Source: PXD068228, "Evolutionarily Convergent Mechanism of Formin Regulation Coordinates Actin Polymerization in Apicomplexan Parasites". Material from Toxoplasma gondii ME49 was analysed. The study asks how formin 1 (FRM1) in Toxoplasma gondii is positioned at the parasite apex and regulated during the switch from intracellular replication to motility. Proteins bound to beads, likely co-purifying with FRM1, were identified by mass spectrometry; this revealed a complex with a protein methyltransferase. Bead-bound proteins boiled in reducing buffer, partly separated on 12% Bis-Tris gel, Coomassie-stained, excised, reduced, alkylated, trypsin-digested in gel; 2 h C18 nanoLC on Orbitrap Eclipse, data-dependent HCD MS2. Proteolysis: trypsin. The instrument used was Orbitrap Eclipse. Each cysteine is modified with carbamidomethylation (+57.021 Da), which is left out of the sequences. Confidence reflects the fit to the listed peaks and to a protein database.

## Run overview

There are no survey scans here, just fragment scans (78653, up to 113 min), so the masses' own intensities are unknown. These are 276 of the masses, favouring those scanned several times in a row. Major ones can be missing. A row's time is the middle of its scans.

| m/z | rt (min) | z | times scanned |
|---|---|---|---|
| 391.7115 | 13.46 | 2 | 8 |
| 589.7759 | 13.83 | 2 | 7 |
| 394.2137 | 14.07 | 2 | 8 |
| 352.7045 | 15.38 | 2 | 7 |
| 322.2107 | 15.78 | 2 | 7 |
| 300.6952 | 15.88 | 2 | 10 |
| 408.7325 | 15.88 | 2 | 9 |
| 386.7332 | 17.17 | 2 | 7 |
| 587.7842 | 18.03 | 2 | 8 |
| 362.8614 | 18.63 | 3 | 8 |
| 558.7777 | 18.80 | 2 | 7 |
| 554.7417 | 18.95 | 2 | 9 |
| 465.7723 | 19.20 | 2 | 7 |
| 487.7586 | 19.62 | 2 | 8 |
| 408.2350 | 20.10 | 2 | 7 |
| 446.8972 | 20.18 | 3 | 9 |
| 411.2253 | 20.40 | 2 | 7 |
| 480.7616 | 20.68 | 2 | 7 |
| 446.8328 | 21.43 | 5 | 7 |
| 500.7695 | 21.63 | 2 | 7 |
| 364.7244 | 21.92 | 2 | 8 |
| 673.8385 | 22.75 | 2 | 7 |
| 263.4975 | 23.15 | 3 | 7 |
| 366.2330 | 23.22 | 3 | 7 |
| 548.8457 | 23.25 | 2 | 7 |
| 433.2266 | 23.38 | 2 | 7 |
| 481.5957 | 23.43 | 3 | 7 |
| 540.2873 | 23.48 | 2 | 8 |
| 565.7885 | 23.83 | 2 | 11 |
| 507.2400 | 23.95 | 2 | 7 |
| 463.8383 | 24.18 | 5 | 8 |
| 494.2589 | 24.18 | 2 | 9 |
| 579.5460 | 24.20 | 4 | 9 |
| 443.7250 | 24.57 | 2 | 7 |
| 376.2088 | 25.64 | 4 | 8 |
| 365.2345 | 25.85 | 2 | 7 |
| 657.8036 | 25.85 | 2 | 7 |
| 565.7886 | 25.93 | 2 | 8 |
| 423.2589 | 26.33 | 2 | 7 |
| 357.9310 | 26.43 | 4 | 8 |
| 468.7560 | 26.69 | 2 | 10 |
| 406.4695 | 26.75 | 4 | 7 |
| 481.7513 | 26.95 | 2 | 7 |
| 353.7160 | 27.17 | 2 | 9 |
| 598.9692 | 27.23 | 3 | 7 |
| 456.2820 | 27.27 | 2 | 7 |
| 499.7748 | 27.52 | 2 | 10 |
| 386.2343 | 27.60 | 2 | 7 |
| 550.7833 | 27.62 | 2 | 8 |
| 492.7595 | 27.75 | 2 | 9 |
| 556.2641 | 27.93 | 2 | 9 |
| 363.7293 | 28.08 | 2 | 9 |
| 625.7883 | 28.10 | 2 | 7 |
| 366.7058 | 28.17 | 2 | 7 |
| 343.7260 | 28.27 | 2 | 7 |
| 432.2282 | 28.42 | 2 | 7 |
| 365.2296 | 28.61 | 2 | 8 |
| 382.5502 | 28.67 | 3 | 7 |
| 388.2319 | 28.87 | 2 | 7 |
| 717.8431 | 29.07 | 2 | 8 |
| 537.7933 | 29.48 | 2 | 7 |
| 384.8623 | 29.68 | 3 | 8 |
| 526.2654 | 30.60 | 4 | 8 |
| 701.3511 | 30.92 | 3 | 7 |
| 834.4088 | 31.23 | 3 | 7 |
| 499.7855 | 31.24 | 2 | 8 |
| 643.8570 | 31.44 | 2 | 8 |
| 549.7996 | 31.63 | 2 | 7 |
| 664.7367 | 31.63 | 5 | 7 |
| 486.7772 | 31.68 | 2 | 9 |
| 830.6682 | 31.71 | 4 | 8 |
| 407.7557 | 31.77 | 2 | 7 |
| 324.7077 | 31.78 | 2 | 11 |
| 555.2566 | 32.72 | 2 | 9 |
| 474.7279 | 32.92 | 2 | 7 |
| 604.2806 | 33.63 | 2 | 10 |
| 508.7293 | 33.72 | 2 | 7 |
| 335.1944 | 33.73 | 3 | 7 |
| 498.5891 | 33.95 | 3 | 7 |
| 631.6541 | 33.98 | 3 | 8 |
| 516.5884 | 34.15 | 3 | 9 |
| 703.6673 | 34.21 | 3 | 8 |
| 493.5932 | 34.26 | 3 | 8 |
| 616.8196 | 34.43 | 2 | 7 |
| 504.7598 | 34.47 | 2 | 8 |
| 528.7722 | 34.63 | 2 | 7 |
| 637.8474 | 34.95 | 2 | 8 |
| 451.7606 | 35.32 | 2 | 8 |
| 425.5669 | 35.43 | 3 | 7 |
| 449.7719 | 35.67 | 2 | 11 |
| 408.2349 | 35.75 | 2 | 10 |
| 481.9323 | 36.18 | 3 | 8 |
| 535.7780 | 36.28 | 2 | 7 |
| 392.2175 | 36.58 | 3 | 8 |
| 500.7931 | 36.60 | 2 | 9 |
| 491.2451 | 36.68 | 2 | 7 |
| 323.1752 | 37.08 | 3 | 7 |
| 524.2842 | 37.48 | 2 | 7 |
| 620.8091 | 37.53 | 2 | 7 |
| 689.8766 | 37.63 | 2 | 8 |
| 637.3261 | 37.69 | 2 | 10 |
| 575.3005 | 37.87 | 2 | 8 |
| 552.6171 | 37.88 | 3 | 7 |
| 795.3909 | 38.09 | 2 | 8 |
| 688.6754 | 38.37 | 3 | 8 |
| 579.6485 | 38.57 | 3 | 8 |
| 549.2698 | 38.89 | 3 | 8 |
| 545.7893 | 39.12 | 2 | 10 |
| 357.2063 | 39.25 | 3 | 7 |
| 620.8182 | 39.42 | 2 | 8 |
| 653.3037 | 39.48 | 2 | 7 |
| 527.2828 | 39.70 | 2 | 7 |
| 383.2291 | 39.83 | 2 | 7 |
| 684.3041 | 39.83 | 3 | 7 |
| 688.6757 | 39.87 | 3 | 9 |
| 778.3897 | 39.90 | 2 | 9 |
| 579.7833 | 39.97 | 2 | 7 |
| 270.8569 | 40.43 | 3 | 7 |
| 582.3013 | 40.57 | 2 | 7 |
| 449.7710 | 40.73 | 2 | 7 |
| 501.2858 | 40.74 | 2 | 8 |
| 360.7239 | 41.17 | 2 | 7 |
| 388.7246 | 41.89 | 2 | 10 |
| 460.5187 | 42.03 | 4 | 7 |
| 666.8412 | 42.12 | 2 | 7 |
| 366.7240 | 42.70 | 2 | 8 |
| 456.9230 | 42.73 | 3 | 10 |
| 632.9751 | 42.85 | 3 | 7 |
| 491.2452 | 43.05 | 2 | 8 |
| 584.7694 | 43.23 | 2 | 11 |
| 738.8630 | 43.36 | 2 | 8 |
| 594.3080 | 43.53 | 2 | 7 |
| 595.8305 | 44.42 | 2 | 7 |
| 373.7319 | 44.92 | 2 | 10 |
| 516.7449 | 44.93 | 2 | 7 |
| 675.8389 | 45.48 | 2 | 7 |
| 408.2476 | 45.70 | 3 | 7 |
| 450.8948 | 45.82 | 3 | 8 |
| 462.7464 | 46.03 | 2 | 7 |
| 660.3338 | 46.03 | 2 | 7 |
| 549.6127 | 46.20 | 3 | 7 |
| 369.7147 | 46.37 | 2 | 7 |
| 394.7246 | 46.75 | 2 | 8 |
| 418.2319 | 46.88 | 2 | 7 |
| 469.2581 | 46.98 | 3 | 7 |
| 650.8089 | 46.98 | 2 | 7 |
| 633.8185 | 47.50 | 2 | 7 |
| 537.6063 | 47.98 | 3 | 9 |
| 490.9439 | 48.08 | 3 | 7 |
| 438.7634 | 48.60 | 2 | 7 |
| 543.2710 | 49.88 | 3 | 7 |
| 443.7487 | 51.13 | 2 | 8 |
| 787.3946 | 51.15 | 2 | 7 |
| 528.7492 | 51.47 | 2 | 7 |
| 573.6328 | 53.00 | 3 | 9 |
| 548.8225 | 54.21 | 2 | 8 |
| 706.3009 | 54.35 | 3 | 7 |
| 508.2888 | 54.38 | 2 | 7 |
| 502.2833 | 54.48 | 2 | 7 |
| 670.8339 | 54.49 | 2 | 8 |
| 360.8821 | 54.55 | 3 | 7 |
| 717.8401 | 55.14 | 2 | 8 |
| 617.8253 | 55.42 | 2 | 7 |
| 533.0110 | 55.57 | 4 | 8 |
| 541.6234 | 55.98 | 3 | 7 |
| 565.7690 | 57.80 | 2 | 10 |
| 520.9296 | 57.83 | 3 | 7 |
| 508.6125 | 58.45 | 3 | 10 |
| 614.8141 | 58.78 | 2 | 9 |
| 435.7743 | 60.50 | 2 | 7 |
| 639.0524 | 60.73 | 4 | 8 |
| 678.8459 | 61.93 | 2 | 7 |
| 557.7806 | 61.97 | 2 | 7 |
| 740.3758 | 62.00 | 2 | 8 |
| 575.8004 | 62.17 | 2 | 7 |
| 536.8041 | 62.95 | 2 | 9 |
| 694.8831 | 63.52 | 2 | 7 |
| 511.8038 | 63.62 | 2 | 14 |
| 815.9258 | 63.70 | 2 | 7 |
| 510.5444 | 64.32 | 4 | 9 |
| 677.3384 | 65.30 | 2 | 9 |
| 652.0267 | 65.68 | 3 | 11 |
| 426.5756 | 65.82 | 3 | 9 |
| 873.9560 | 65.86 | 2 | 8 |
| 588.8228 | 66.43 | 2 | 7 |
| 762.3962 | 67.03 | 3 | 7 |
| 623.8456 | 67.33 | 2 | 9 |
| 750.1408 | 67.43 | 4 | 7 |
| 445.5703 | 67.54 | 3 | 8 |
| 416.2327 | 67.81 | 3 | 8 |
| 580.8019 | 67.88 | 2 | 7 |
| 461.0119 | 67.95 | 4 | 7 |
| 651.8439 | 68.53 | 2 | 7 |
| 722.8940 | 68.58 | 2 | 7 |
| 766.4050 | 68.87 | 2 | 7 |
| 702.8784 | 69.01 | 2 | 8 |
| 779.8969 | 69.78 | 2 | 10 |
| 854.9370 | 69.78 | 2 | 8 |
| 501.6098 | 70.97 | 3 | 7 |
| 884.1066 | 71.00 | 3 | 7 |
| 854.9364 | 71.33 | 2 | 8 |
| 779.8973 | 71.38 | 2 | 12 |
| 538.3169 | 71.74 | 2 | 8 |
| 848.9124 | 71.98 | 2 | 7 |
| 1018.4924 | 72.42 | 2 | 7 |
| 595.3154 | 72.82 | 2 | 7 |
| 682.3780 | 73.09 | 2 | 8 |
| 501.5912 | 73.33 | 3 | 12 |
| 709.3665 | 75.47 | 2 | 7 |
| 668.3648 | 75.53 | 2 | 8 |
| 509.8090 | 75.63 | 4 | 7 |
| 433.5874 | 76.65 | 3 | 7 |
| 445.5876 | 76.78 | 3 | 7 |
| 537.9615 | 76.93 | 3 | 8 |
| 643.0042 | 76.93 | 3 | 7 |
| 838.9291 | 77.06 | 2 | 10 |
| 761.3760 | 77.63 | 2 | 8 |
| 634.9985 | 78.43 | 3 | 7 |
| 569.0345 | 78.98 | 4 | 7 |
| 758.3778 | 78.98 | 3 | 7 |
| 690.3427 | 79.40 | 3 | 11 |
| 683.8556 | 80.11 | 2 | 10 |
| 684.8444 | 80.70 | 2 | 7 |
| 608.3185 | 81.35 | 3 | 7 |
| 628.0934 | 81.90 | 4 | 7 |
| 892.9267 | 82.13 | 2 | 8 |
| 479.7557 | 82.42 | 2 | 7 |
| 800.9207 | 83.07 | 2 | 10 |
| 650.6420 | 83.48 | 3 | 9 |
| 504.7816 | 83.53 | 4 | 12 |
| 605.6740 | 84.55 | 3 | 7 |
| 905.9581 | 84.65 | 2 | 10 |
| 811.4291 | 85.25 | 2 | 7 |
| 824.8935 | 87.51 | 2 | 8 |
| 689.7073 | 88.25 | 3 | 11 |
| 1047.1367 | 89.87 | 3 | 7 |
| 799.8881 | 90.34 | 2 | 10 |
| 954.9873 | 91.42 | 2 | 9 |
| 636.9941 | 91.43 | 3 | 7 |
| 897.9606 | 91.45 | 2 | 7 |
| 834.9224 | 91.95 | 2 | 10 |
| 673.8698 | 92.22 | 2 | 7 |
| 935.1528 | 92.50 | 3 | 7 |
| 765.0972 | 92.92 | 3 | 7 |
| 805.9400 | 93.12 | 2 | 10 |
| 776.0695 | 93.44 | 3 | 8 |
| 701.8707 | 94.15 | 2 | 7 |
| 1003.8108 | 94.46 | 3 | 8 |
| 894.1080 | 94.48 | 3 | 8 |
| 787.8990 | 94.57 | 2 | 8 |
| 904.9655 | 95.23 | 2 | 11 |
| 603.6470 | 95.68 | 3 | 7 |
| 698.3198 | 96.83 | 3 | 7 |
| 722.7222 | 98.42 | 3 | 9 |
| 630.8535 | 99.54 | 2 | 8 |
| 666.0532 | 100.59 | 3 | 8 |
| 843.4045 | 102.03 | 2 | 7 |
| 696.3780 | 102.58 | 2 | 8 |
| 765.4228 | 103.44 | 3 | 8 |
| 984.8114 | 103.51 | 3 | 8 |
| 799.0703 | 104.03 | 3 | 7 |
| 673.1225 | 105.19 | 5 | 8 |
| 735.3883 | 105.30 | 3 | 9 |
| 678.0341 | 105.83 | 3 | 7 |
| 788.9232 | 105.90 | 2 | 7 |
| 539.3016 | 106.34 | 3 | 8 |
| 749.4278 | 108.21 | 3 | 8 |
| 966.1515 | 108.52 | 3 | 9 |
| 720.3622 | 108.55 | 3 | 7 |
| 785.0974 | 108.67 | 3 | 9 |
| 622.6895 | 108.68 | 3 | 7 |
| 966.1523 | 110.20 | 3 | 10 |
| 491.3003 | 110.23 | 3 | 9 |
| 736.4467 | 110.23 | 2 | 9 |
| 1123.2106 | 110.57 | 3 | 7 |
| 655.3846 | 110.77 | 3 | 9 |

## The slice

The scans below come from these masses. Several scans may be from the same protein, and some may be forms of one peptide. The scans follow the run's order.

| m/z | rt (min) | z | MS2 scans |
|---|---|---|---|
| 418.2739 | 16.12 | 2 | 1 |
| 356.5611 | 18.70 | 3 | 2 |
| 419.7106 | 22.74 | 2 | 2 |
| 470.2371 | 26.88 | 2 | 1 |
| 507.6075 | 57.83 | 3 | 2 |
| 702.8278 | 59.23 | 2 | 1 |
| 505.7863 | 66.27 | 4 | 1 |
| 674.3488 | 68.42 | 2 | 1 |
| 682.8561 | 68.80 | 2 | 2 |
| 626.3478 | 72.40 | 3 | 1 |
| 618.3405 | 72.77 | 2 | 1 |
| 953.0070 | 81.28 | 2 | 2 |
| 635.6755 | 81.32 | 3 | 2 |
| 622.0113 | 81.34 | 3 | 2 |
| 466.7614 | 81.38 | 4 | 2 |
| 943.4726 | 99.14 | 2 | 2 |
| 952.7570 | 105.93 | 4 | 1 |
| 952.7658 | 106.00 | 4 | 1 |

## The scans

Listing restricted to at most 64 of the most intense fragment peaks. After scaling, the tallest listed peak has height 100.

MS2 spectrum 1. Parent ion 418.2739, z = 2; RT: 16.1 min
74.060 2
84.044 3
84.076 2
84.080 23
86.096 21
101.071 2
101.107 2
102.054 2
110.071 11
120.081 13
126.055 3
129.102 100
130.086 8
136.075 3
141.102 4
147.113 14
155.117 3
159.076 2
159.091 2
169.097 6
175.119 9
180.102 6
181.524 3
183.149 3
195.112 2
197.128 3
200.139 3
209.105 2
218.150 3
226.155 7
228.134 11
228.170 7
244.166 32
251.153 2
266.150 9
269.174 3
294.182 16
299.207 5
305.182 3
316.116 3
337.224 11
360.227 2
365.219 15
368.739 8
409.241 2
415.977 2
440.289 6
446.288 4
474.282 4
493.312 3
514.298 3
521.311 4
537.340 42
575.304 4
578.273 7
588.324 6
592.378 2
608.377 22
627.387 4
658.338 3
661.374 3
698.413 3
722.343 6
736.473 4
Matched peaks:
* 147.113 = y1 +K
* 244.166 = y2 +P
* 440.289 = y4 +PV
* 537.340 = y5 +P
* 269.174 = y5++
* 608.377 = y6 +A
* 736.473 = y7 +K
* 368.739 = y7++
* 228.170 = b2 +VK
* 299.207 = b3 +A
* 493.312 = b5 +PP
* 592.378 = b6 +V
* 129.102 = y1-H2O
* 130.086 = y1-NH3
* 226.155 = y2-H2O
* 360.227 = y7-NH3++
* 266.150 = internal APP
* 294.182 = internal PPV
* 365.219 = internal APPV
* 84.080 = K-NH3 immonium
* 101.107 = K immonium
Suggested sequence: VKAPPVPK - 99%
Protein: Transmembrane protein (TGME49_253370, S8GTD8)

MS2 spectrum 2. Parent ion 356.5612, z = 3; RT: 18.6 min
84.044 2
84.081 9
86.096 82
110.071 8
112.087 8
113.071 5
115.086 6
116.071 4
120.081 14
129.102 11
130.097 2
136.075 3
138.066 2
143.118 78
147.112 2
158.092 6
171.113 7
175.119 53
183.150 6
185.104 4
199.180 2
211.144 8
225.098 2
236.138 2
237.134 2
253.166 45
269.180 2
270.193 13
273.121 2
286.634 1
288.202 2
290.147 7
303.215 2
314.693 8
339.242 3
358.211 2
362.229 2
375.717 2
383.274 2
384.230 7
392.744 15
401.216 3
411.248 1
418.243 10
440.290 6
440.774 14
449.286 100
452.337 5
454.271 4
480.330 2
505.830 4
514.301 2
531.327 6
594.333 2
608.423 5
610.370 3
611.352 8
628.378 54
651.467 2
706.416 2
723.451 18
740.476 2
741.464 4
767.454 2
Matched peaks:
* 175.119 = y1 +R
* 290.147 = y2 +D
* 418.243 = y3 +K
* 531.327 = y4 +L
* 628.378 = y5 +P
* 314.693 = y5++
* 392.744 = y6++ +R
* 449.286 = y7++ +L
* 505.830 = y8++ +L
* 171.113 = b2 +GL
* 269.180 = b5++ +LRP
* 158.092 = y1-NH3
* 273.121 = y2-NH3
* 401.216 = y3-NH3
* 514.301 = y4-NH3
* 610.370 = y5-H2O
* 611.352 = y5-NH3
* 767.454 = y6-NH3
* 384.230 = y6-NH3++
* 440.774 = y7-NH3++
* 143.118 = a2
* 183.150 = internal PL-CO
* 211.144 = internal PL
* 270.193 = internal LR
* 339.242 = internal PLK
* 383.274 = internal LLR
* 480.330 = internal LLRP
* 84.081 = K-NH3 immonium
* 86.096 = L/I immonium
* 112.087 = R-NH3 immonium
Suggested sequence: GLLRPLKDR - 99%
Protein: Transmembrane protein (TGME49_253370, S8GTD8)

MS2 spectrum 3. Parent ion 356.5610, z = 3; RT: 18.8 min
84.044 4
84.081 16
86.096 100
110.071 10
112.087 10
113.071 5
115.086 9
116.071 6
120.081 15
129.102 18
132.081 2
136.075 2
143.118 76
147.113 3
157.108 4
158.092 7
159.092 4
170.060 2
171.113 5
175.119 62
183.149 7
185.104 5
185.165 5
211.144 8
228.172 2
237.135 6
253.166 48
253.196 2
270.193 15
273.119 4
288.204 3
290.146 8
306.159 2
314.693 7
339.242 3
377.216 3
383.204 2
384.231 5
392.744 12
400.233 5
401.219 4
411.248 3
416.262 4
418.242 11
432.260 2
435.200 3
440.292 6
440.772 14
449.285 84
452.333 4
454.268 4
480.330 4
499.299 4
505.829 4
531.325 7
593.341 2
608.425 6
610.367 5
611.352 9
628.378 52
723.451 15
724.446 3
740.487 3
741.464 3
The same precursor as scan 2 and at about the same time. Recurring here: that scan's y2, y3, y4, y5, y5++, y6++, y7++ and y8++.
Matched peaks:
* 175.119 = y1 +R
* 290.146 = y2 +D
* 418.242 = y3 +K
* 531.325 = y4 +L
* 628.378 = y5 +P
* 314.693 = y5++
* 392.744 = y6++ +R
* 449.285 = y7++ +L
* 505.829 = y8++ +L
* 171.113 = b2 +GL
* 157.108 = y1-H2O
* 158.092 = y1-NH3
* 273.119 = y2-NH3
* 400.233 = y3-H2O
* 401.219 = y3-NH3
* 610.367 = y5-H2O
* 611.352 = y5-NH3
* 384.231 = y6-NH3++
* 440.772 = y7-NH3++
* 143.118 = a2
* 183.149 = internal PL-CO
* 211.144 = internal PL
* 270.193 = internal LR
* 339.242 = internal PLK
* 454.268 = internal PLKD
* 480.330 = internal LLRP
* 84.081 = K-NH3 immonium
* 86.096 = L/I immonium
* 112.087 = R-NH3 immonium
Suggested sequence: GLLRPLKDR - 99%
Protein: Transmembrane protein (TGME49_253370, S8GTD8)

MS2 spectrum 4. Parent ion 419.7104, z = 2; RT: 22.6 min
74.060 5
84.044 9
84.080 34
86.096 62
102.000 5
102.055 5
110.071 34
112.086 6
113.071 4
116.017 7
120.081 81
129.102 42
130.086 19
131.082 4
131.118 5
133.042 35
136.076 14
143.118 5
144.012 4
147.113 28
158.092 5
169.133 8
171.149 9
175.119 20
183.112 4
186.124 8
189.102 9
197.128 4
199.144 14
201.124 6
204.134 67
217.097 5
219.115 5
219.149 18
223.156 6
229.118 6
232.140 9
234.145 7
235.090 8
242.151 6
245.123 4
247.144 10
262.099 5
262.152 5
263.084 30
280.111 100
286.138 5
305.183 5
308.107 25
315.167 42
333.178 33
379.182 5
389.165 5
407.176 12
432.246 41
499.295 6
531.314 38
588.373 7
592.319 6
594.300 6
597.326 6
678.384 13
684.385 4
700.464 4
Matched peaks:
* 147.113 = y1 +K
* 204.134 = y2 +G
* 333.178 = y3 +E
* 432.246 = y4 +V
* 531.314 = y5 +V
* 678.384 = y6 +F
* 308.107 = b2 +CF
* 407.176 = b3 +V
* 129.102 = y1-H2O
* 130.086 = y1-NH3
* 186.124 = y2-H2O
* 315.167 = y3-H2O
* 389.165 = b3-H2O
* 133.042 = a1
* 280.111 = a2
* 379.182 = a3
* 171.149 = internal VV-CO
* 199.144 = internal VV
* 201.124 = internal VE-CO
* 219.149 = internal FV-CO
* 229.118 = internal VE
* 247.144 = internal FV
* 286.138 = internal VEG
* 84.044 = E-H2O immonium
* 84.080 = K-NH3 immonium
* 102.055 = E immonium
* 120.081 = F immonium
Suggested sequence: CFVVEGK - 99%
Protein: Transmembrane protein (TGME49_253370, S8GTD8)

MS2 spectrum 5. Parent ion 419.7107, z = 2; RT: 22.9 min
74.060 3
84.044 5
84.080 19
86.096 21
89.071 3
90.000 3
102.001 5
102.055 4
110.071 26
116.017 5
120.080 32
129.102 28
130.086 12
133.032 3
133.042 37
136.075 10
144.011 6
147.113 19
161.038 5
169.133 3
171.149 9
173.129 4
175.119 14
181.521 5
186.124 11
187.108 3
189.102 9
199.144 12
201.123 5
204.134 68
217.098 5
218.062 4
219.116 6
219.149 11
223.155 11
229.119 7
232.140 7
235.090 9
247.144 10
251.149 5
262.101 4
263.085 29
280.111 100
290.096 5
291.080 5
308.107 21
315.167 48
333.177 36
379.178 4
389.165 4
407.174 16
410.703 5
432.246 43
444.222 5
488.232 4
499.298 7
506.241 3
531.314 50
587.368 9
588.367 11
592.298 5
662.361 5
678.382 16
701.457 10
The same precursor as scan 4 and at about the same time. The peaks in common include scan 4's b2, b3, y1, y2, y3, y4, y5 and y6.
Matched peaks:
* 147.113 = y1 +K
* 204.134 = y2 +G
* 333.177 = y3 +E
* 432.246 = y4 +V
* 531.314 = y5 +V
* 678.382 = y6 +F
* 308.107 = b2 +CF
* 407.174 = b3 +V
* 506.241 = b4 +V
* 129.102 = y1-H2O
* 130.086 = y1-NH3
* 186.124 = y2-H2O
* 187.108 = y2-NH3
* 315.167 = y3-H2O
* 290.096 = b2-H2O
* 389.165 = b3-H2O
* 488.232 = b4-H2O
* 133.042 = a1
* 280.111 = a2
* 379.178 = a3
* 410.703 = precursor-H2O++
* 171.149 = internal VV-CO
* 199.144 = internal VV
* 201.123 = internal VE-CO
* 219.149 = internal FV-CO
* 229.119 = internal VE
* 247.144 = internal FV
* 84.044 = E-H2O immonium
* 84.080 = K-NH3 immonium
* 102.055 = E immonium
* 120.080 = F immonium
Suggested sequence: CFVVEGK - 99%
Protein: Transmembrane protein (TGME49_253370, S8GTD8)

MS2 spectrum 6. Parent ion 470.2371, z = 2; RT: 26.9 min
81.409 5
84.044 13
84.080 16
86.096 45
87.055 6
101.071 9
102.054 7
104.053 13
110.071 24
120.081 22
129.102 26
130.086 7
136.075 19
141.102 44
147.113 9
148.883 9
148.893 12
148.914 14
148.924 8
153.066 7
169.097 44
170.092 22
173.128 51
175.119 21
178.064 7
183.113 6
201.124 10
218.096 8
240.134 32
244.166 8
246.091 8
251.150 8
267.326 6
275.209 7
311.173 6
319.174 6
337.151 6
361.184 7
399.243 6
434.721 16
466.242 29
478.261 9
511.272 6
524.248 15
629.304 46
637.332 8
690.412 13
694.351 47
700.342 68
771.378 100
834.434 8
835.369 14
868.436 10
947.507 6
Matched peaks:
* 175.119 = y1 +R
* 319.174 = y3 +SG
* 466.242 = y4 +F
* 629.304 = y5 +Y
* 700.342 = y6 +A
* 771.378 = y7 +A
* 868.436 = y8 +P
* 434.721 = y8++
* 169.097 = b2 +AP
* 240.134 = b3 +A
* 311.173 = b4 +A
* 141.102 = a2
* 120.081 = F immonium
* 136.075 = Y immonium
Suggested sequence: APAAYFSGR - 99%
Protein: RNA helicase (UPF2 interacting domain) protein (TGME49_291820, S8F0E9)

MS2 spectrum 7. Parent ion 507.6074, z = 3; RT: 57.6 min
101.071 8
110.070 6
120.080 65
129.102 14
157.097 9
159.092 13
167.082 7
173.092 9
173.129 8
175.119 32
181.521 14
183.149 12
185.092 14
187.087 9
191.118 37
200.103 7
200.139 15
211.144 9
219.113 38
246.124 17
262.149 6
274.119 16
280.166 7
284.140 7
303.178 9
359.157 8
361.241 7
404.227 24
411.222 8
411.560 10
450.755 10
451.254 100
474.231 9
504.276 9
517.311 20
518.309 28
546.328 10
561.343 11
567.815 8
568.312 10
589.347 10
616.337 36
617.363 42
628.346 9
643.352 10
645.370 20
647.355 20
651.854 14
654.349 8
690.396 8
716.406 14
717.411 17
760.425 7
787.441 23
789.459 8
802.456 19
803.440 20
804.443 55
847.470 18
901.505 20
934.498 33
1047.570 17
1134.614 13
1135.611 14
Matched peaks:
* 175.119 = y1 +R
* 518.309 = y4 +SQK
* 647.355 = y5 +E
* 760.425 = y6 +L
* 847.470 = y7 +S
* 934.498 = y8 +S
* 1047.570 = y9 +L
* 1134.614 = y10 +S
* 567.815 = y10++
* 616.337 = y11++ +P
* 651.854 = y12++ +A
* 219.113 = b2 +FA
* 474.231 = b5 +APS
* 643.352 = y12-NH3++
* 191.118 = a2
* 101.071 = Q immonium
* 120.080 = F immonium
* 568.312 = y10++ M+1
* 1135.611 = y10 M+1
Suggested sequence: FAAPSLSSLESQKR - 99%
Protein: Transmembrane protein (TGME49_253370, S8GTD8)

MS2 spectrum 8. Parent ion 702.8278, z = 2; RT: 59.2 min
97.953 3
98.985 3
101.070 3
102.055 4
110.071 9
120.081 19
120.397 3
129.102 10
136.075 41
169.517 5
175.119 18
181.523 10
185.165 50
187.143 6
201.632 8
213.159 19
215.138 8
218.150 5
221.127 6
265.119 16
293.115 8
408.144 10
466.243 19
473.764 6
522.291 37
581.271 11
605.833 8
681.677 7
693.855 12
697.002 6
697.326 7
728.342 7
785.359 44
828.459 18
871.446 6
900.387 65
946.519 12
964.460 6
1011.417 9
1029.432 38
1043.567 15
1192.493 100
Matched peaks:
* 175.119 = y1 +R
* 466.243 = y3 +YQ
* 581.271 = y4 +D
* 728.342 = y5 +F
* 785.359 = y6 +G
* 900.387 = y7 +D
* 1029.432 = y8 +E
* 1192.493 = y9 +Y
* 213.159 = b2 +LV
* 1011.417 = y8-H2O
* 185.165 = a2
* 265.119 = internal YE-CO
* 293.115 = internal YE
* 408.144 = internal YED
* 101.070 = Q immonium
* 102.055 = E immonium
* 120.081 = F immonium
* 136.075 = Y immonium
Suggested sequence: LVYEDGFDYQR - 99%
Protein: RNA helicase (UPF2 interacting domain) protein (TGME49_291820, S8F0E9)

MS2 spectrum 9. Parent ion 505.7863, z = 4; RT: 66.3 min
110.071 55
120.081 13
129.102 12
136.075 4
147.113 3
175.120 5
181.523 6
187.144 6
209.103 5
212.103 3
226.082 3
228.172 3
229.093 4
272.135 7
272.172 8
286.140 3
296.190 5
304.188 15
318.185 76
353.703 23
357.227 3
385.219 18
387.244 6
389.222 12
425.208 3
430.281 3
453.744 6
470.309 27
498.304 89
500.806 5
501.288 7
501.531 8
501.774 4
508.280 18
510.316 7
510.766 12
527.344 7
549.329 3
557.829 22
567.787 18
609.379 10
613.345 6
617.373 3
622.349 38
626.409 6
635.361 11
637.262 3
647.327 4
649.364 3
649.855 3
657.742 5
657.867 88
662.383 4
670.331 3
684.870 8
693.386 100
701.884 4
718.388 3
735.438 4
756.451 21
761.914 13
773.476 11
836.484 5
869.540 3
Matched peaks:
* 175.120 = y1 +R
* 272.172 = y2 +P
* 527.344 = y4 +VR
* 626.409 = y5 +V
* 773.476 = y6 +F
* 387.244 = y6++
* 296.190 = y7+++ +I
* 500.806 = y8++ +N
* 557.829 = y9++ +N
* 622.349 = y10++ +E
* 657.867 = y11++ +A
* 693.386 = y12++ +A
* 761.914 = y13++ +H
* 508.280 = y13+++
* 272.135 = b2 +RD
* 385.219 = b3 +L
* 498.304 = b4 +I
* 635.361 = b5 +H
* 318.185 = b5++
* 353.703 = b6++ +A
* 389.222 = b7++ +A
* 453.744 = b8++ +E
* 510.766 = b9++ +N
* 567.787 = b10++ +N
* 510.316 = y4-NH3
* 609.379 = y5-NH3
* 756.451 = y6-NH3
* 869.540 = y7-NH3
* 613.345 = y10-H2O++
* 684.870 = y12-NH3++
* 357.227 = a3
* 470.309 = a4
* 501.288 = precursor-H2O++++
* 501.531 = precursor-NH3++++
* 209.103 = internal HA
* 229.093 = internal NN
* 110.071 = H immonium
* 120.081 = F immonium
Suggested sequence: RDLIHAAENNIFVVRPR - 99%
Protein: Transmembrane protein (TGME49_253370, S8GTD8)

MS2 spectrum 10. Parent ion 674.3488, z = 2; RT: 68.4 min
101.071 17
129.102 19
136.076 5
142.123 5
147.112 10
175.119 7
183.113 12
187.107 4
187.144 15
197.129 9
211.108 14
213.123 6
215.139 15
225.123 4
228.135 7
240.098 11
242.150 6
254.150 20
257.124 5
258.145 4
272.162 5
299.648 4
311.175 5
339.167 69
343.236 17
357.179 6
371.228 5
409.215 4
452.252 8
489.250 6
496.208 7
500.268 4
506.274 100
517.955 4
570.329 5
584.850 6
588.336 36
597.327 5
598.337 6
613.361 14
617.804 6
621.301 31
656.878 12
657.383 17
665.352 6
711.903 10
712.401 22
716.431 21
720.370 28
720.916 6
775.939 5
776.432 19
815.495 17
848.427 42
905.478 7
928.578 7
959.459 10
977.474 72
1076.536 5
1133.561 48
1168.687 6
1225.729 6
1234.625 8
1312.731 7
Matched peaks:
* 175.119 = y1 +R
* 409.215 = y3 +FS
* 506.274 = y4 +P
* 621.301 = y5 +D
* 720.370 = y6 +V
* 848.427 = y7 +Q
* 977.474 = y8 +E
* 1076.536 = y9 +V
* 1133.561 = y10 +G
* 1234.625 = y11 +T
* 617.804 = y11++
* 215.139 = b2 +LT
* 272.162 = b3 +G
* 371.228 = b4 +V
* 500.268 = b5 +E
* 489.250 = y4-NH3
* 959.459 = y8-H2O
* 197.129 = b2-H2O
* 254.150 = b3-H2O
* 187.144 = a2
* 343.236 = a4
* 665.352 = precursor-H2O++
* 228.135 = internal QV
* 258.145 = internal TGV
* 339.167 = internal VEQ-H2O
* 357.179 = internal VEQ
* 101.071 = Q immonium
Suggested sequence: LTGVEQVDPFSR - 99%
Protein: Transmembrane protein (TGME49_253370, S8GTD8)

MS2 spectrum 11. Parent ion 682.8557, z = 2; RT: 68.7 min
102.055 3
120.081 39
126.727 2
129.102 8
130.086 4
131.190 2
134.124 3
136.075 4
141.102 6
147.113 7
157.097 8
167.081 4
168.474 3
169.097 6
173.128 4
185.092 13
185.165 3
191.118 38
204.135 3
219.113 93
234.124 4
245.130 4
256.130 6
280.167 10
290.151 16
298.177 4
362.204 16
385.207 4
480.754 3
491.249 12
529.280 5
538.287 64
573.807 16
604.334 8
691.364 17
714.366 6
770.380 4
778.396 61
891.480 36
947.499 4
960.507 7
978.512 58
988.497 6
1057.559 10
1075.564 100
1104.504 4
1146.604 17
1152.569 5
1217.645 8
Compared with scan 7, this peptide measures about 156.10 Da lighter. Recurring here: that scan's b2. Shifted by that mass: that scan's y4 to 362.204 (y3 here), y5 to 491.249 (y4 here), y6 to 604.334 (y5 here), y7 to 691.364 (y6 here), y8 to 778.396 (y7 here).
Matched peaks:
* 147.113 = y1 +K
* 362.204 = y3 +SQ
* 491.249 = y4 +E
* 604.334 = y5 +L
* 691.364 = y6 +S
* 778.396 = y7 +S
* 891.480 = y8 +L
* 978.512 = y9 +S
* 1075.564 = y10 +P
* 538.287 = y10++
* 1146.604 = y11 +A
* 573.807 = y11++
* 1217.645 = y12 +A
* 219.113 = b2 +FA
* 290.151 = b3 +A
* 129.102 = y1-H2O
* 130.086 = y1-NH3
* 960.507 = y9-H2O
* 480.754 = y9-H2O++
* 1057.559 = y10-H2O
* 529.280 = y10-H2O++
* 191.118 = a2
* 141.102 = internal AP-CO
* 157.097 = internal PS-CO
* 167.081 = internal PS-H2O
* 169.097 = internal AP
* 185.092 = internal PS
* 256.130 = internal APS
* 280.167 = internal PSL-H2O
* 298.177 = internal PSL
* 385.207 = internal PSLS
* 102.055 = E immonium
* 120.081 = F immonium
Suggested sequence: FAAPSLSSLESQK - 99%
Protein: Transmembrane protein (TGME49_253370, S8GTD8)

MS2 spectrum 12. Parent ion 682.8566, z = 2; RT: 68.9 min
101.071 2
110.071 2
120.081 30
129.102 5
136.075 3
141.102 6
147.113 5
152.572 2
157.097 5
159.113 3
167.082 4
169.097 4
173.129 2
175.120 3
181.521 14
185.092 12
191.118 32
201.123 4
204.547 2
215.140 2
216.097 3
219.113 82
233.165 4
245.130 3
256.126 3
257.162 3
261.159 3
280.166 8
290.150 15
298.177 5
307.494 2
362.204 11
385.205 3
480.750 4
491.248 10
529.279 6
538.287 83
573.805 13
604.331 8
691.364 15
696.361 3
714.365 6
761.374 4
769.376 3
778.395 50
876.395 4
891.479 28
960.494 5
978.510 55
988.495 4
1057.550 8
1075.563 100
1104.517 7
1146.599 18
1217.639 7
The same precursor as scan 11 and at about the same time. Recurring here: that scan's y7, y8, y9, y10, y10++, y11, y11++ and y12.
Matched peaks:
* 147.113 = y1 +K
* 362.204 = y3 +SQ
* 491.248 = y4 +E
* 604.331 = y5 +L
* 691.364 = y6 +S
* 778.395 = y7 +S
* 891.479 = y8 +L
* 978.510 = y9 +S
* 1075.563 = y10 +P
* 538.287 = y10++
* 1146.599 = y11 +A
* 573.805 = y11++
* 1217.639 = y12 +A
* 219.113 = b2 +FA
* 290.150 = b3 +A
* 129.102 = y1-H2O
* 257.162 = y2-H2O
* 960.494 = y9-H2O
* 480.750 = y9-H2O++
* 1057.550 = y10-H2O
* 529.279 = y10-H2O++
* 191.118 = a2
* 141.102 = internal AP-CO
* 157.097 = internal PS-CO
* 167.082 = internal PS-H2O
* 169.097 = internal AP
* 173.129 = internal SL-CO
* 185.092 = internal PS
* 201.123 = internal SL
* 216.097 = internal SQ
* 280.166 = internal PSL-H2O
* 298.177 = internal PSL
* 385.205 = internal PSLS
* 101.071 = Q immonium
* 120.081 = F immonium
Suggested sequence: FAAPSLSSLESQK - 99%
Protein: Transmembrane protein (TGME49_253370, S8GTD8)

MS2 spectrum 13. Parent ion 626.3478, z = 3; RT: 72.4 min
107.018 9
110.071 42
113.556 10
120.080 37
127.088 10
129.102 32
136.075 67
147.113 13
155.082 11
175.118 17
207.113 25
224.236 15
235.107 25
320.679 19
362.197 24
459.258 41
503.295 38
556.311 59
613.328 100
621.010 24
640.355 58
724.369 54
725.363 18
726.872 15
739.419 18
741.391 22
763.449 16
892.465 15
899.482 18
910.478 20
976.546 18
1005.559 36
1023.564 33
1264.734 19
Matched peaks:
* 147.113 = y1 +K
* 362.197 = y4 +GTG
* 459.258 = y5 +P
* 556.311 = y6 +P
* 613.328 = y7 +G
* 741.391 = y8 +Q
* 1264.734 = y13
* 235.107 = b2 +YA
* 910.478 = b8
* 1023.564 = b9 +L
* 129.102 = y1-H2O
* 724.369 = y8-NH3
* 892.465 = b8-H2O
* 1005.559 = b9-H2O
* 207.113 = a2
* 127.088 = internal GP-CO
* 155.082 = internal GP
* 110.071 = H immonium
* 136.075 = Y immonium
Suggested sequence: YALQHPLSLIQGPPGTGK - 99%
Protein: RNA helicase (UPF2 interacting domain) protein (TGME49_291820, S8F0E9)

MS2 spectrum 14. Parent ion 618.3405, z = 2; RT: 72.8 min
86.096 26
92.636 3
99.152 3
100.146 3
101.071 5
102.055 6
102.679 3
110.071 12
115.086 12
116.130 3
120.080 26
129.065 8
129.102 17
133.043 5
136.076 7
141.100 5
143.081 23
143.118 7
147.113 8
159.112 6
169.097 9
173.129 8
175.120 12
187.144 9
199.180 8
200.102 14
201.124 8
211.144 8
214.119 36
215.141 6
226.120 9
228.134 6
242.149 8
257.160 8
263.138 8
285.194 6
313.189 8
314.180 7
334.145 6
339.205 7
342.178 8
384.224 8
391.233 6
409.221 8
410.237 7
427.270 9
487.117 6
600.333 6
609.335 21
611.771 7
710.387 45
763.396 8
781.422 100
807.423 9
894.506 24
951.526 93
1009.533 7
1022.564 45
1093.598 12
Matched peaks:
* 175.120 = y1 +R
* 409.221 = y3 +FS
* 609.335 = y5 +SL
* 710.387 = y6 +T
* 781.422 = y7 +A
* 894.506 = y8 +L
* 951.526 = y9 +G
* 1022.564 = y10 +A
* 1093.598 = y11 +A
* 143.081 = b2 +AA
* 214.119 = b3 +A
* 342.178 = b5 +AG
* 115.086 = a2
* 314.180 = a5
* 101.071 = internal AG-CO
* 129.065 = internal AG
* 173.129 = internal SL-CO
* 200.102 = internal AAG
* 201.124 = internal SL
* 242.149 = internal AGL
* 313.189 = internal AAGL
* 86.096 = L/I immonium
* 120.080 = F immonium
Suggested sequence: AAAAGLATSLFSR - 99%
Protein: RNA helicase (UPF2 interacting domain) protein (TGME49_291820, S8F0E9)

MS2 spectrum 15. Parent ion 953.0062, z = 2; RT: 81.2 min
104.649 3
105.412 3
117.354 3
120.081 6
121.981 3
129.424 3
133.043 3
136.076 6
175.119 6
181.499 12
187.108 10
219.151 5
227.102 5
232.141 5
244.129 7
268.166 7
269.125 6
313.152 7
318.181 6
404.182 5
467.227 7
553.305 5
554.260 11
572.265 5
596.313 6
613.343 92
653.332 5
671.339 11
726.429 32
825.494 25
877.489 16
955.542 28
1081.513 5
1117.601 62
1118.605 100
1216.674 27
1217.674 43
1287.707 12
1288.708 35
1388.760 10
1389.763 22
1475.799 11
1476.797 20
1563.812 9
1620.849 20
Matched peaks:
* 175.119 = y1 +R
* 232.141 = y2 +G
* 613.343 = y6
* 726.429 = y7 +L
* 825.494 = y8 +V
* 1117.601 = y10 +YE
* 1216.674 = y11 +V
* 1287.707 = y12 +A
* 1388.760 = y13 +T
* 1475.799 = y14 +S
* 187.108 = b2 +VS
* 596.313 = y6-NH3
* 268.166 = b3-H2O
* 671.339 = b8-H2O
* 244.129 = internal SVG
* 269.125 = internal PGN
* 136.076 = Y immonium
* 1476.797 = y14 M+1
Suggested sequence: VSVGSSTAVYEVLPGNIGR - 99%
Protein: Transmembrane protein (TGME49_253370, S8GTD8)

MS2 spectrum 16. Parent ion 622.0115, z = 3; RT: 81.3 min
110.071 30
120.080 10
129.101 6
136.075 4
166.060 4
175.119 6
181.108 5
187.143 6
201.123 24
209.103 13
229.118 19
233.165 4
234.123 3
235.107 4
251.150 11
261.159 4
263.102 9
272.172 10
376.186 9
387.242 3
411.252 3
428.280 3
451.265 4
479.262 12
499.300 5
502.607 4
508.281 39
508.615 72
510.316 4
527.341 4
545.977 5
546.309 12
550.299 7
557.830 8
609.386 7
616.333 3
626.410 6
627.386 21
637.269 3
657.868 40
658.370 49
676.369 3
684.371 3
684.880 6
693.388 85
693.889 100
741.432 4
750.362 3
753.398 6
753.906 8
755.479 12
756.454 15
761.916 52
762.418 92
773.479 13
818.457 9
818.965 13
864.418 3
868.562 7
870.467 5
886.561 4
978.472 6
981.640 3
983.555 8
Compared with scan 9, the neutral mass is about 156.10 Da lighter. Recurring here: that scan's y5, y6, y6++, y9++, y11++, y12++, y13++ and y13+++. Moved by the same mass: that scan's b3 to 229.118 (b2 here), b5 to 479.262 (b4 here).
Matched peaks:
* 175.119 = y1 +R
* 272.172 = y2 +P
* 527.341 = y4 +VR
* 626.410 = y5 +V
* 773.479 = y6 +F
* 387.242 = y6++
* 886.561 = y7 +I
* 557.830 = y9++ +NN
* 657.868 = y11++ +AE
* 693.388 = y12++ +A
* 761.916 = y13++ +H
* 508.281 = y13+++
* 818.457 = y14++ +I
* 545.977 = y14+++
* 229.118 = b2 +DL
* 479.262 = b4 +IH
* 550.299 = b5 +A
* 864.418 = b8 +AEN
* 978.472 = b9 +N
* 411.252 = y3-NH3
* 510.316 = y4-NH3
* 609.386 = y5-NH3
* 756.454 = y6-NH3
* 684.880 = y12-NH3++
* 753.398 = y13-NH3++
* 201.123 = a2
* 451.265 = a4
* 616.333 = precursor-NH3+++
* 181.108 = internal HA-CO
* 209.103 = internal HA
* 233.165 = internal IF-CO
* 251.150 = internal IH
* 261.159 = internal IF
* 110.071 = H immonium
* 120.080 = F immonium
* 508.615 = y13+++ M+1
* 658.370 = y11++ M+1
* 693.889 = y12++ M+1
* 753.906 = y13-NH3++ M+1
* 762.418 = y13++ M+1
* 818.965 = y14++ M+1
Suggested sequence: DLIHAAENNIFVVRPR - 99%
Protein: Transmembrane protein (TGME49_253370, S8GTD8)

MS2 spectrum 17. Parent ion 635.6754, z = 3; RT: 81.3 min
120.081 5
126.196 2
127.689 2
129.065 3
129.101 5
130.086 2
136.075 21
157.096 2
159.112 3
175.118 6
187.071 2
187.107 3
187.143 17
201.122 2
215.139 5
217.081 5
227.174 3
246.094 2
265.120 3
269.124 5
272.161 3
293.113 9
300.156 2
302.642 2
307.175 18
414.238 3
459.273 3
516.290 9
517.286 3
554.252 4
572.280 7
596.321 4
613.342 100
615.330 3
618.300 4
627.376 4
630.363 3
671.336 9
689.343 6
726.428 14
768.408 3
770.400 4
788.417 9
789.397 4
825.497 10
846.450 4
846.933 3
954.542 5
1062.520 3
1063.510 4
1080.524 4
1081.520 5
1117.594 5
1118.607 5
Same neutral mass as scan 15, at another charge and at about the same time. The peaks in common include that scan's b2, y1, y6, y7, y8 and y10.
Matched peaks:
* 175.118 = y1 +R
* 459.273 = y4 +NIG
* 516.290 = y5 +G
* 613.342 = y6 +P
* 307.175 = y6++
* 726.428 = y7 +L
* 825.497 = y8 +V
* 954.542 = y9 +E
* 1117.594 = y10 +Y
* 187.107 = b2 +VS
* 689.343 = b8
* 788.417 = b9 +V
* 1080.524 = b11 +YE
* 596.321 = y6-NH3
* 671.336 = b8-H2O
* 770.400 = b9-H2O
* 1062.520 = b11-H2O
* 159.112 = a2
* 129.101 = internal VG-CO
* 157.096 = internal VG
* 265.120 = internal YE-CO
* 269.124 = internal PGN
* 272.161 = internal TAV
* 293.113 = internal YE
* 136.075 = Y immonium
* 1081.520 = b11 M+1
* 1118.607 = y10 M+1
Suggested sequence: VSVGSSTAVYEVLPGNIGR - 99%
Protein: Transmembrane protein (TGME49_253370, S8GTD8)

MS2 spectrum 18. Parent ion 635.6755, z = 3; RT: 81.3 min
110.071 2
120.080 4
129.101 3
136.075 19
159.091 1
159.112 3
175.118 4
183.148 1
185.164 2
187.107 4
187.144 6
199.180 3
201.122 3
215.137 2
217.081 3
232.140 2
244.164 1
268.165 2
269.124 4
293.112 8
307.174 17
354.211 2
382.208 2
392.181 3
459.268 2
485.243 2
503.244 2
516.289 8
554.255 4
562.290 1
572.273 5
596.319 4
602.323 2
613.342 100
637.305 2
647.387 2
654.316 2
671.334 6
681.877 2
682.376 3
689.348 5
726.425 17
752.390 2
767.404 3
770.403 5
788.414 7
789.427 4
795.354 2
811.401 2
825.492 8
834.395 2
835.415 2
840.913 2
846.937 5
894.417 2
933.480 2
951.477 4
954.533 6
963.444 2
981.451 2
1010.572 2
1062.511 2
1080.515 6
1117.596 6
Same precursor as scan 17 and at about the same time. Shared peaks include scan 17's y4, y5, y6, y6++, y7, y8, y9 and y10.
Matched peaks:
* 175.118 = y1 +R
* 232.140 = y2 +G
* 459.268 = y4 +NI
* 516.289 = y5 +G
* 613.342 = y6 +P
* 307.174 = y6++
* 726.425 = y7 +L
* 825.492 = y8 +V
* 954.533 = y9 +E
* 1117.596 = y10 +Y
* 187.107 = b2 +VS
* 689.348 = b8
* 788.414 = b9 +V
* 951.477 = b10 +Y
* 1080.515 = b11 +E
* 596.319 = y6-NH3
* 268.165 = b3-H2O
* 671.334 = b8-H2O
* 770.403 = b9-H2O
* 1062.511 = b11-H2O
* 159.112 = a2
* 269.124 = internal PGN
* 293.112 = internal YE
* 382.208 = internal LPGN
* 392.181 = internal VYE
* 136.075 = Y immonium
Suggested sequence: VSVGSSTAVYEVLPGNIGR - 99%
Protein: Transmembrane protein (TGME49_253370, S8GTD8)

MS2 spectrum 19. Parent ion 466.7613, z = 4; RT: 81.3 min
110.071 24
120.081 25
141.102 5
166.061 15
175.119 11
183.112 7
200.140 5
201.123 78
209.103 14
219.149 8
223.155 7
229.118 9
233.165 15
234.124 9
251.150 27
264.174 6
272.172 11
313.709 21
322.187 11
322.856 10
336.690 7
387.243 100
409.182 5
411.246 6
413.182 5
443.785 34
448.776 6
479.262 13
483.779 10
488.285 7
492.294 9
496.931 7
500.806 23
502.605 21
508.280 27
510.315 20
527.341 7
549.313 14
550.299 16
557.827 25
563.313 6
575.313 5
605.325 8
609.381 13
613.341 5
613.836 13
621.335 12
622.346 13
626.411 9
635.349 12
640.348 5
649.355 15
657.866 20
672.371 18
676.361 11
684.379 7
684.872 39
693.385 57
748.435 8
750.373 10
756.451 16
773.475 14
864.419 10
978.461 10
The same neutral mass as scan 16, in a different charge state and at about the same time. Recurring here: that scan's y4, y5, y6, y6++, y9++, y11++, y12++ and y13+++.
Matched peaks:
* 175.119 = y1 +R
* 272.172 = y2 +P
* 527.341 = y4 +VR
* 264.174 = y4++
* 626.411 = y5 +V
* 313.709 = y5++
* 773.475 = y6 +F
* 387.243 = y6++
* 443.785 = y7++ +I
* 500.806 = y8++ +N
* 557.827 = y9++ +N
* 622.346 = y10++ +E
* 657.866 = y11++ +A
* 693.385 = y12++ +A
* 508.280 = y13+++ +H
* 229.118 = b2 +DL
* 479.262 = b4 +IH
* 550.299 = b5 +A
* 621.335 = b6 +A
* 750.373 = b7 +E
* 864.419 = b8 +N
* 978.461 = b9 +N
* 411.246 = y3-NH3
* 510.315 = y4-NH3
* 609.381 = y5-NH3
* 756.451 = y6-NH3
* 492.294 = y8-NH3++
* 549.313 = y9-NH3++
* 613.341 = y10-H2O++
* 613.836 = y10-NH3++
* 649.355 = y11-NH3++
* 684.379 = y12-H2O++
* 684.872 = y12-NH3++
* 201.123 = a2
* 209.103 = internal HA
* 223.155 = internal IH-CO
* 251.150 = internal IH
* 322.187 = internal IHA
* 409.182 = internal HAAE
* 110.071 = H immonium
* 120.081 = F immonium
Suggested sequence: DLIHAAENNIFVVRPR - 99%
Protein: Transmembrane protein (TGME49_253370, S8GTD8)

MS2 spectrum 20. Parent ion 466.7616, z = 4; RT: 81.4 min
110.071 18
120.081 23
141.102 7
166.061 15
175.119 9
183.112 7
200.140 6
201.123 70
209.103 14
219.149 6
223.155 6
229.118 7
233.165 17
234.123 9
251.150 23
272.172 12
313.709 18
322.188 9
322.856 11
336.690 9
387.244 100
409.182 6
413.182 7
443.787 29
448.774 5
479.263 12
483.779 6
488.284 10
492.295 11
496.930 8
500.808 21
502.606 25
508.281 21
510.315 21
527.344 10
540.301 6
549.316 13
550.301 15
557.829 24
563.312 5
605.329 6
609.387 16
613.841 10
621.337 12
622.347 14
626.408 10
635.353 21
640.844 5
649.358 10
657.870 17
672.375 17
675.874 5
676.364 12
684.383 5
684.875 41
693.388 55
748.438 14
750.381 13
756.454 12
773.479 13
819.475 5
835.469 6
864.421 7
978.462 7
The same precursor as scan 19 and at about the same time. Shared peaks include that scan's y6++, y7++, y8++, y9++, y10++, y11++, y12++ and y13+++.
Matched peaks:
* 175.119 = y1 +R
* 272.172 = y2 +P
* 527.344 = y4 +VR
* 626.408 = y5 +V
* 313.709 = y5++
* 773.479 = y6 +F
* 387.244 = y6++
* 443.787 = y7++ +I
* 500.808 = y8++ +N
* 557.829 = y9++ +N
* 622.347 = y10++ +E
* 657.870 = y11++ +A
* 693.388 = y12++ +A
* 508.281 = y13+++ +H
* 229.118 = b2 +DL
* 479.263 = b4 +IH
* 550.301 = b5 +A
* 621.337 = b6 +A
* 750.381 = b7 +E
* 864.421 = b8 +N
* 978.462 = b9 +N
* 510.315 = y4-NH3
* 609.387 = y5-NH3
* 756.454 = y6-NH3
* 492.295 = y8-NH3++
* 549.316 = y9-NH3++
* 613.841 = y10-NH3++
* 649.358 = y11-NH3++
* 684.383 = y12-H2O++
* 684.875 = y12-NH3++
* 201.123 = a2
* 209.103 = internal HA
* 223.155 = internal IH-CO
* 251.150 = internal IH
* 322.188 = internal IHA
* 409.182 = internal HAAE
* 110.071 = H immonium
* 120.081 = F immonium
Suggested sequence: DLIHAAENNIFVVRPR - 99%
Protein: Transmembrane protein (TGME49_253370, S8GTD8)

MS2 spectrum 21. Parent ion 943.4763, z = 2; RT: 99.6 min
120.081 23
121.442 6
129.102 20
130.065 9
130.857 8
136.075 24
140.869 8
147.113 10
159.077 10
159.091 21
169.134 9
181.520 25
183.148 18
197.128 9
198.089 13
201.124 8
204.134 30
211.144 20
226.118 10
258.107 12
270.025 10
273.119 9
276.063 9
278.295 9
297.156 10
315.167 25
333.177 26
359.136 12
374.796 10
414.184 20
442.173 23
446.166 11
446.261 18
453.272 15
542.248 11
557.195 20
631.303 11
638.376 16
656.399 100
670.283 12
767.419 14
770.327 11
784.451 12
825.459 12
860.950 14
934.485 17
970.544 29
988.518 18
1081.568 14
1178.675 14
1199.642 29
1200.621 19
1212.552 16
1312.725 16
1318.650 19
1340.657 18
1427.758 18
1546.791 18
Matched peaks:
* 147.113 = y1 +K
* 204.134 = y2 +G
* 333.177 = y3 +E
* 446.261 = y4 +I
* 656.399 = y6 +PL
* 784.451 = y7 +Q
* 970.544 = y8 +W
* 1199.642 = y10 +TQ
* 1312.725 = y11 +L
* 1427.758 = y12 +D
* 273.119 = b3 +QSG
* 129.102 = y1-H2O
* 315.167 = y3-H2O
* 1081.568 = y9-NH3
* 198.089 = b2-H2O
* 442.173 = b4-NH3
* 557.195 = b5-NH3
* 670.283 = b6-NH3
* 1212.552 = b10-H2O
* 183.148 = internal PL-CO
* 211.144 = internal PL
* 226.118 = internal QP
* 359.136 = internal GWD
* 446.166 = internal SGWD
* 453.272 = internal PLIE
* 159.091 = W immonium
Suggested sequence: QSGWDLTQWQPLIEGK - 99%
Protein: RNA helicase (UPF2 interacting domain) protein (TGME49_291820, S8F0E9)

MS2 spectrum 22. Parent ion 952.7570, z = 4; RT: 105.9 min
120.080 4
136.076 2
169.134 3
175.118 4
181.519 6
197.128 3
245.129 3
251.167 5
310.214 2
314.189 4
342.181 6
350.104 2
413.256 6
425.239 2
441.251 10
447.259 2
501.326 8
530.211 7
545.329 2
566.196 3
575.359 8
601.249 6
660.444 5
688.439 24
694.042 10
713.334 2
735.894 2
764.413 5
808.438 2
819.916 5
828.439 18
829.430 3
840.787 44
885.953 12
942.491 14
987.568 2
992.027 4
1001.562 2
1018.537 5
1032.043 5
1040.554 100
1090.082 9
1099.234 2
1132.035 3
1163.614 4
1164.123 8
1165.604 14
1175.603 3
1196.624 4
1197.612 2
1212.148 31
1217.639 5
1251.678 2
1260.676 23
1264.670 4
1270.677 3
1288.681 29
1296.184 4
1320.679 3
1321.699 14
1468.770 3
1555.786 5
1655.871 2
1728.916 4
Matched peaks:
* 175.118 = y1 +R
* 501.326 = y4 +IGR
* 251.167 = y4++
* 735.894 = y14++
* 764.413 = y15++ +G
* 1655.871 = y16 +Q
* 828.439 = y16++
* 885.953 = y17++ +D
* 942.491 = y18++ +L
* 992.027 = y19++ +V
* 1040.554 = y20++ +P
* 694.042 = y20+++
* 1090.082 = y21++ +V
* 1163.614 = y22++ +F
* 1212.148 = y23++ +P
* 808.438 = y23+++
* 1260.676 = y24++ +P
* 840.787 = y24+++
* 1296.184 = y25++ +A
* 575.359 = b5
* 688.439 = b6 +I
* 1001.562 = b9 +PTD
* 1217.639 = b11 +TD
* 1288.681 = b12 +A
* 1728.916 = b16
* 314.189 = y2-NH3
* 1196.624 = y11-NH3
* 819.916 = y16-NH3++
* 1032.043 = y20-NH3++
* 1251.678 = y24-H2O++
* 1270.677 = b12-H2O
* 660.444 = a6
* 169.134 = internal VP-CO
* 197.128 = internal VP
* 245.129 = internal PF
* 310.214 = internal PVL
* 342.181 = internal PPF
* 425.239 = internal PVLD
* 441.251 = internal PPFV
* 447.259 = internal LVAY
* 530.211 = internal PTDTD
* 601.249 = internal PTDTDA
* 120.080 = F immonium
* 136.076 = Y immonium
* 1164.123 = y22++ M+1
Suggested sequence: KLVAYIPTDTDAPPFVPVLDQGGSLPIVCGADIGRR - 90%
Protein: Transmembrane protein (TGME49_253370, S8GTD8)

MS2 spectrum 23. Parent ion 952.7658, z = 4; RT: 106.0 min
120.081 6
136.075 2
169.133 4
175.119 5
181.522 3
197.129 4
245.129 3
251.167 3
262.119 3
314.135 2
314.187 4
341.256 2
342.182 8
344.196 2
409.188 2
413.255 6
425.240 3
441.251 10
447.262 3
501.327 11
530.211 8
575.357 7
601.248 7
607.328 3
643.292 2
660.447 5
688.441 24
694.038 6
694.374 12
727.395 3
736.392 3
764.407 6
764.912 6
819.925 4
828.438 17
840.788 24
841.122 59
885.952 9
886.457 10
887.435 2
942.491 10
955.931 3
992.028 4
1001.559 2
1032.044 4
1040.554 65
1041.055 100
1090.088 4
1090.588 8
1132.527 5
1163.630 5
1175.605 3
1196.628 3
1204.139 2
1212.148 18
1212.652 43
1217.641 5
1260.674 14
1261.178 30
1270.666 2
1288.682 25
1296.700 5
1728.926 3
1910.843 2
Same precursor as scan 22 and at about the same time. The peaks in common include that scan's y19++, y20++, y20+++, y21++, y22++, y23++, y24++ and y24+++.
Matched peaks:
* 175.119 = y1 +R
* 501.327 = y4 +IGR
* 251.167 = y4++
* 344.196 = y6++ +AD
* 607.328 = y11++
* 764.407 = y15++
* 828.438 = y16++ +Q
* 885.952 = y17++ +D
* 942.491 = y18++ +L
* 992.028 = y19++ +V
* 1040.554 = y20++ +P
* 694.038 = y20+++
* 1090.088 = y21++ +V
* 1163.630 = y22++ +F
* 1212.148 = y23++ +P
* 1260.674 = y24++ +P
* 840.788 = y24+++
* 341.256 = b3 +KLV
* 575.357 = b5 +AY
* 688.441 = b6 +I
* 1217.641 = b11
* 1288.682 = b12 +A
* 1728.926 = b16
* 1196.628 = y11-NH3
* 819.925 = y16-NH3++
* 1032.044 = y20-NH3++
* 1270.666 = b12-H2O
* 660.447 = a6
* 169.133 = internal VP-CO
* 197.129 = internal VP
* 245.129 = internal PF
* 314.135 = internal PTD
* 342.182 = internal PPF
* 425.240 = internal PVLD
* 441.251 = internal PPFV
* 447.262 = internal LVAY
* 530.211 = internal PTDTD
* 601.248 = internal PTDTDA
* 120.081 = F immonium
* 136.075 = Y immonium
* 694.374 = y20+++ M+1
* 764.912 = y15++ M+1
* 841.122 = y24+++ M+1
* 886.457 = y17++ M+1
* 1041.055 = y20++ M+1
* 1090.588 = y21++ M+1
* 1212.652 = y23++ M+1
* 1261.178 = y24++ M+1
Suggested sequence: KLVAYIPTDTDAPPFVPVLDQGGSLPIVCGADIGRR - 90%
Protein: Transmembrane protein (TGME49_253370, S8GTD8)

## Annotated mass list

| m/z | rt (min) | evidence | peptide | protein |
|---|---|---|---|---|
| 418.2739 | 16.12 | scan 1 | VKAPPVPK | Transmembrane protein (S8GTD8) |
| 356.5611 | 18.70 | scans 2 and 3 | GLLRPLKDR | Transmembrane protein (S8GTD8) |
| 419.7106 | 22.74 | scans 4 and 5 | CFVVEGK | Transmembrane protein (S8GTD8) |
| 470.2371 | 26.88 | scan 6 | APAAYFSGR | RNA helicase (UPF2 interacting domain) protein (S8F0E9) |
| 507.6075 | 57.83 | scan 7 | FAAPSLSSLESQKR | Transmembrane protein (S8GTD8) |
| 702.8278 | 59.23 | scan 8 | LVYEDGFDYQR | RNA helicase (UPF2 interacting domain) protein (S8F0E9) |
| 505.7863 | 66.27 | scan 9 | RDLIHAAENNIFVVRPR | Transmembrane protein (S8GTD8) |
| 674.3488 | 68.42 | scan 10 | LTGVEQVDPFSR | Transmembrane protein (S8GTD8) |
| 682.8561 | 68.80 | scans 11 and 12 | FAAPSLSSLESQK | Transmembrane protein (S8GTD8) |
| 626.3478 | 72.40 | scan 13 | YALQHPLSLIQGPPGTGK | RNA helicase (UPF2 interacting domain) protein (S8F0E9) |
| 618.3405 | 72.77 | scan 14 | AAAAGLATSLFSR | RNA helicase (UPF2 interacting domain) protein (S8F0E9) |
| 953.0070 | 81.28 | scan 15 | VSVGSSTAVYEVLPGNIGR | Transmembrane protein (S8GTD8) |
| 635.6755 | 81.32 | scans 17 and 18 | VSVGSSTAVYEVLPGNIGR | Transmembrane protein (S8GTD8) |
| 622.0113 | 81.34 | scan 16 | DLIHAAENNIFVVRPR | Transmembrane protein (S8GTD8) |
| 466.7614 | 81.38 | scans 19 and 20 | DLIHAAENNIFVVRPR | Transmembrane protein (S8GTD8) |
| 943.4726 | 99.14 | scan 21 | QSGWDLTQWQPLIEGK | RNA helicase (UPF2 interacting domain) protein (S8F0E9) |
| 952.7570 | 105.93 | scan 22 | KLVAYIPTDTDAPPFVPVLDQGGSLPIVCGADIGRR | Transmembrane protein (S8GTD8) |
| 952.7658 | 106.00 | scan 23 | KLVAYIPTDTDAPPFVPVLDQGGSLPIVCGADIGRR | Transmembrane protein (S8GTD8) |

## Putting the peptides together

- Scans 1, 2, 3, 4, 5, 7, 9, 10, 11, 12, 15, 16, 17, 18, 19, 20, 22 and 23: 10 peptides of Transmembrane protein (TGME49_253370, S8GTD8). These scans cover residues 42-49, 109-160, 163-195, 225-236 and 269-285 of its 1981 residues.
- Scans 6, 8, 13, 14 and 21: 5 peptides of RNA helicase (UPF2 interacting domain) protein (TGME49_291820, S8F0E9). These scans cover residues 390-405, 464-474, 702-719, 920-932 and 1374-1382 of its 1539 residues.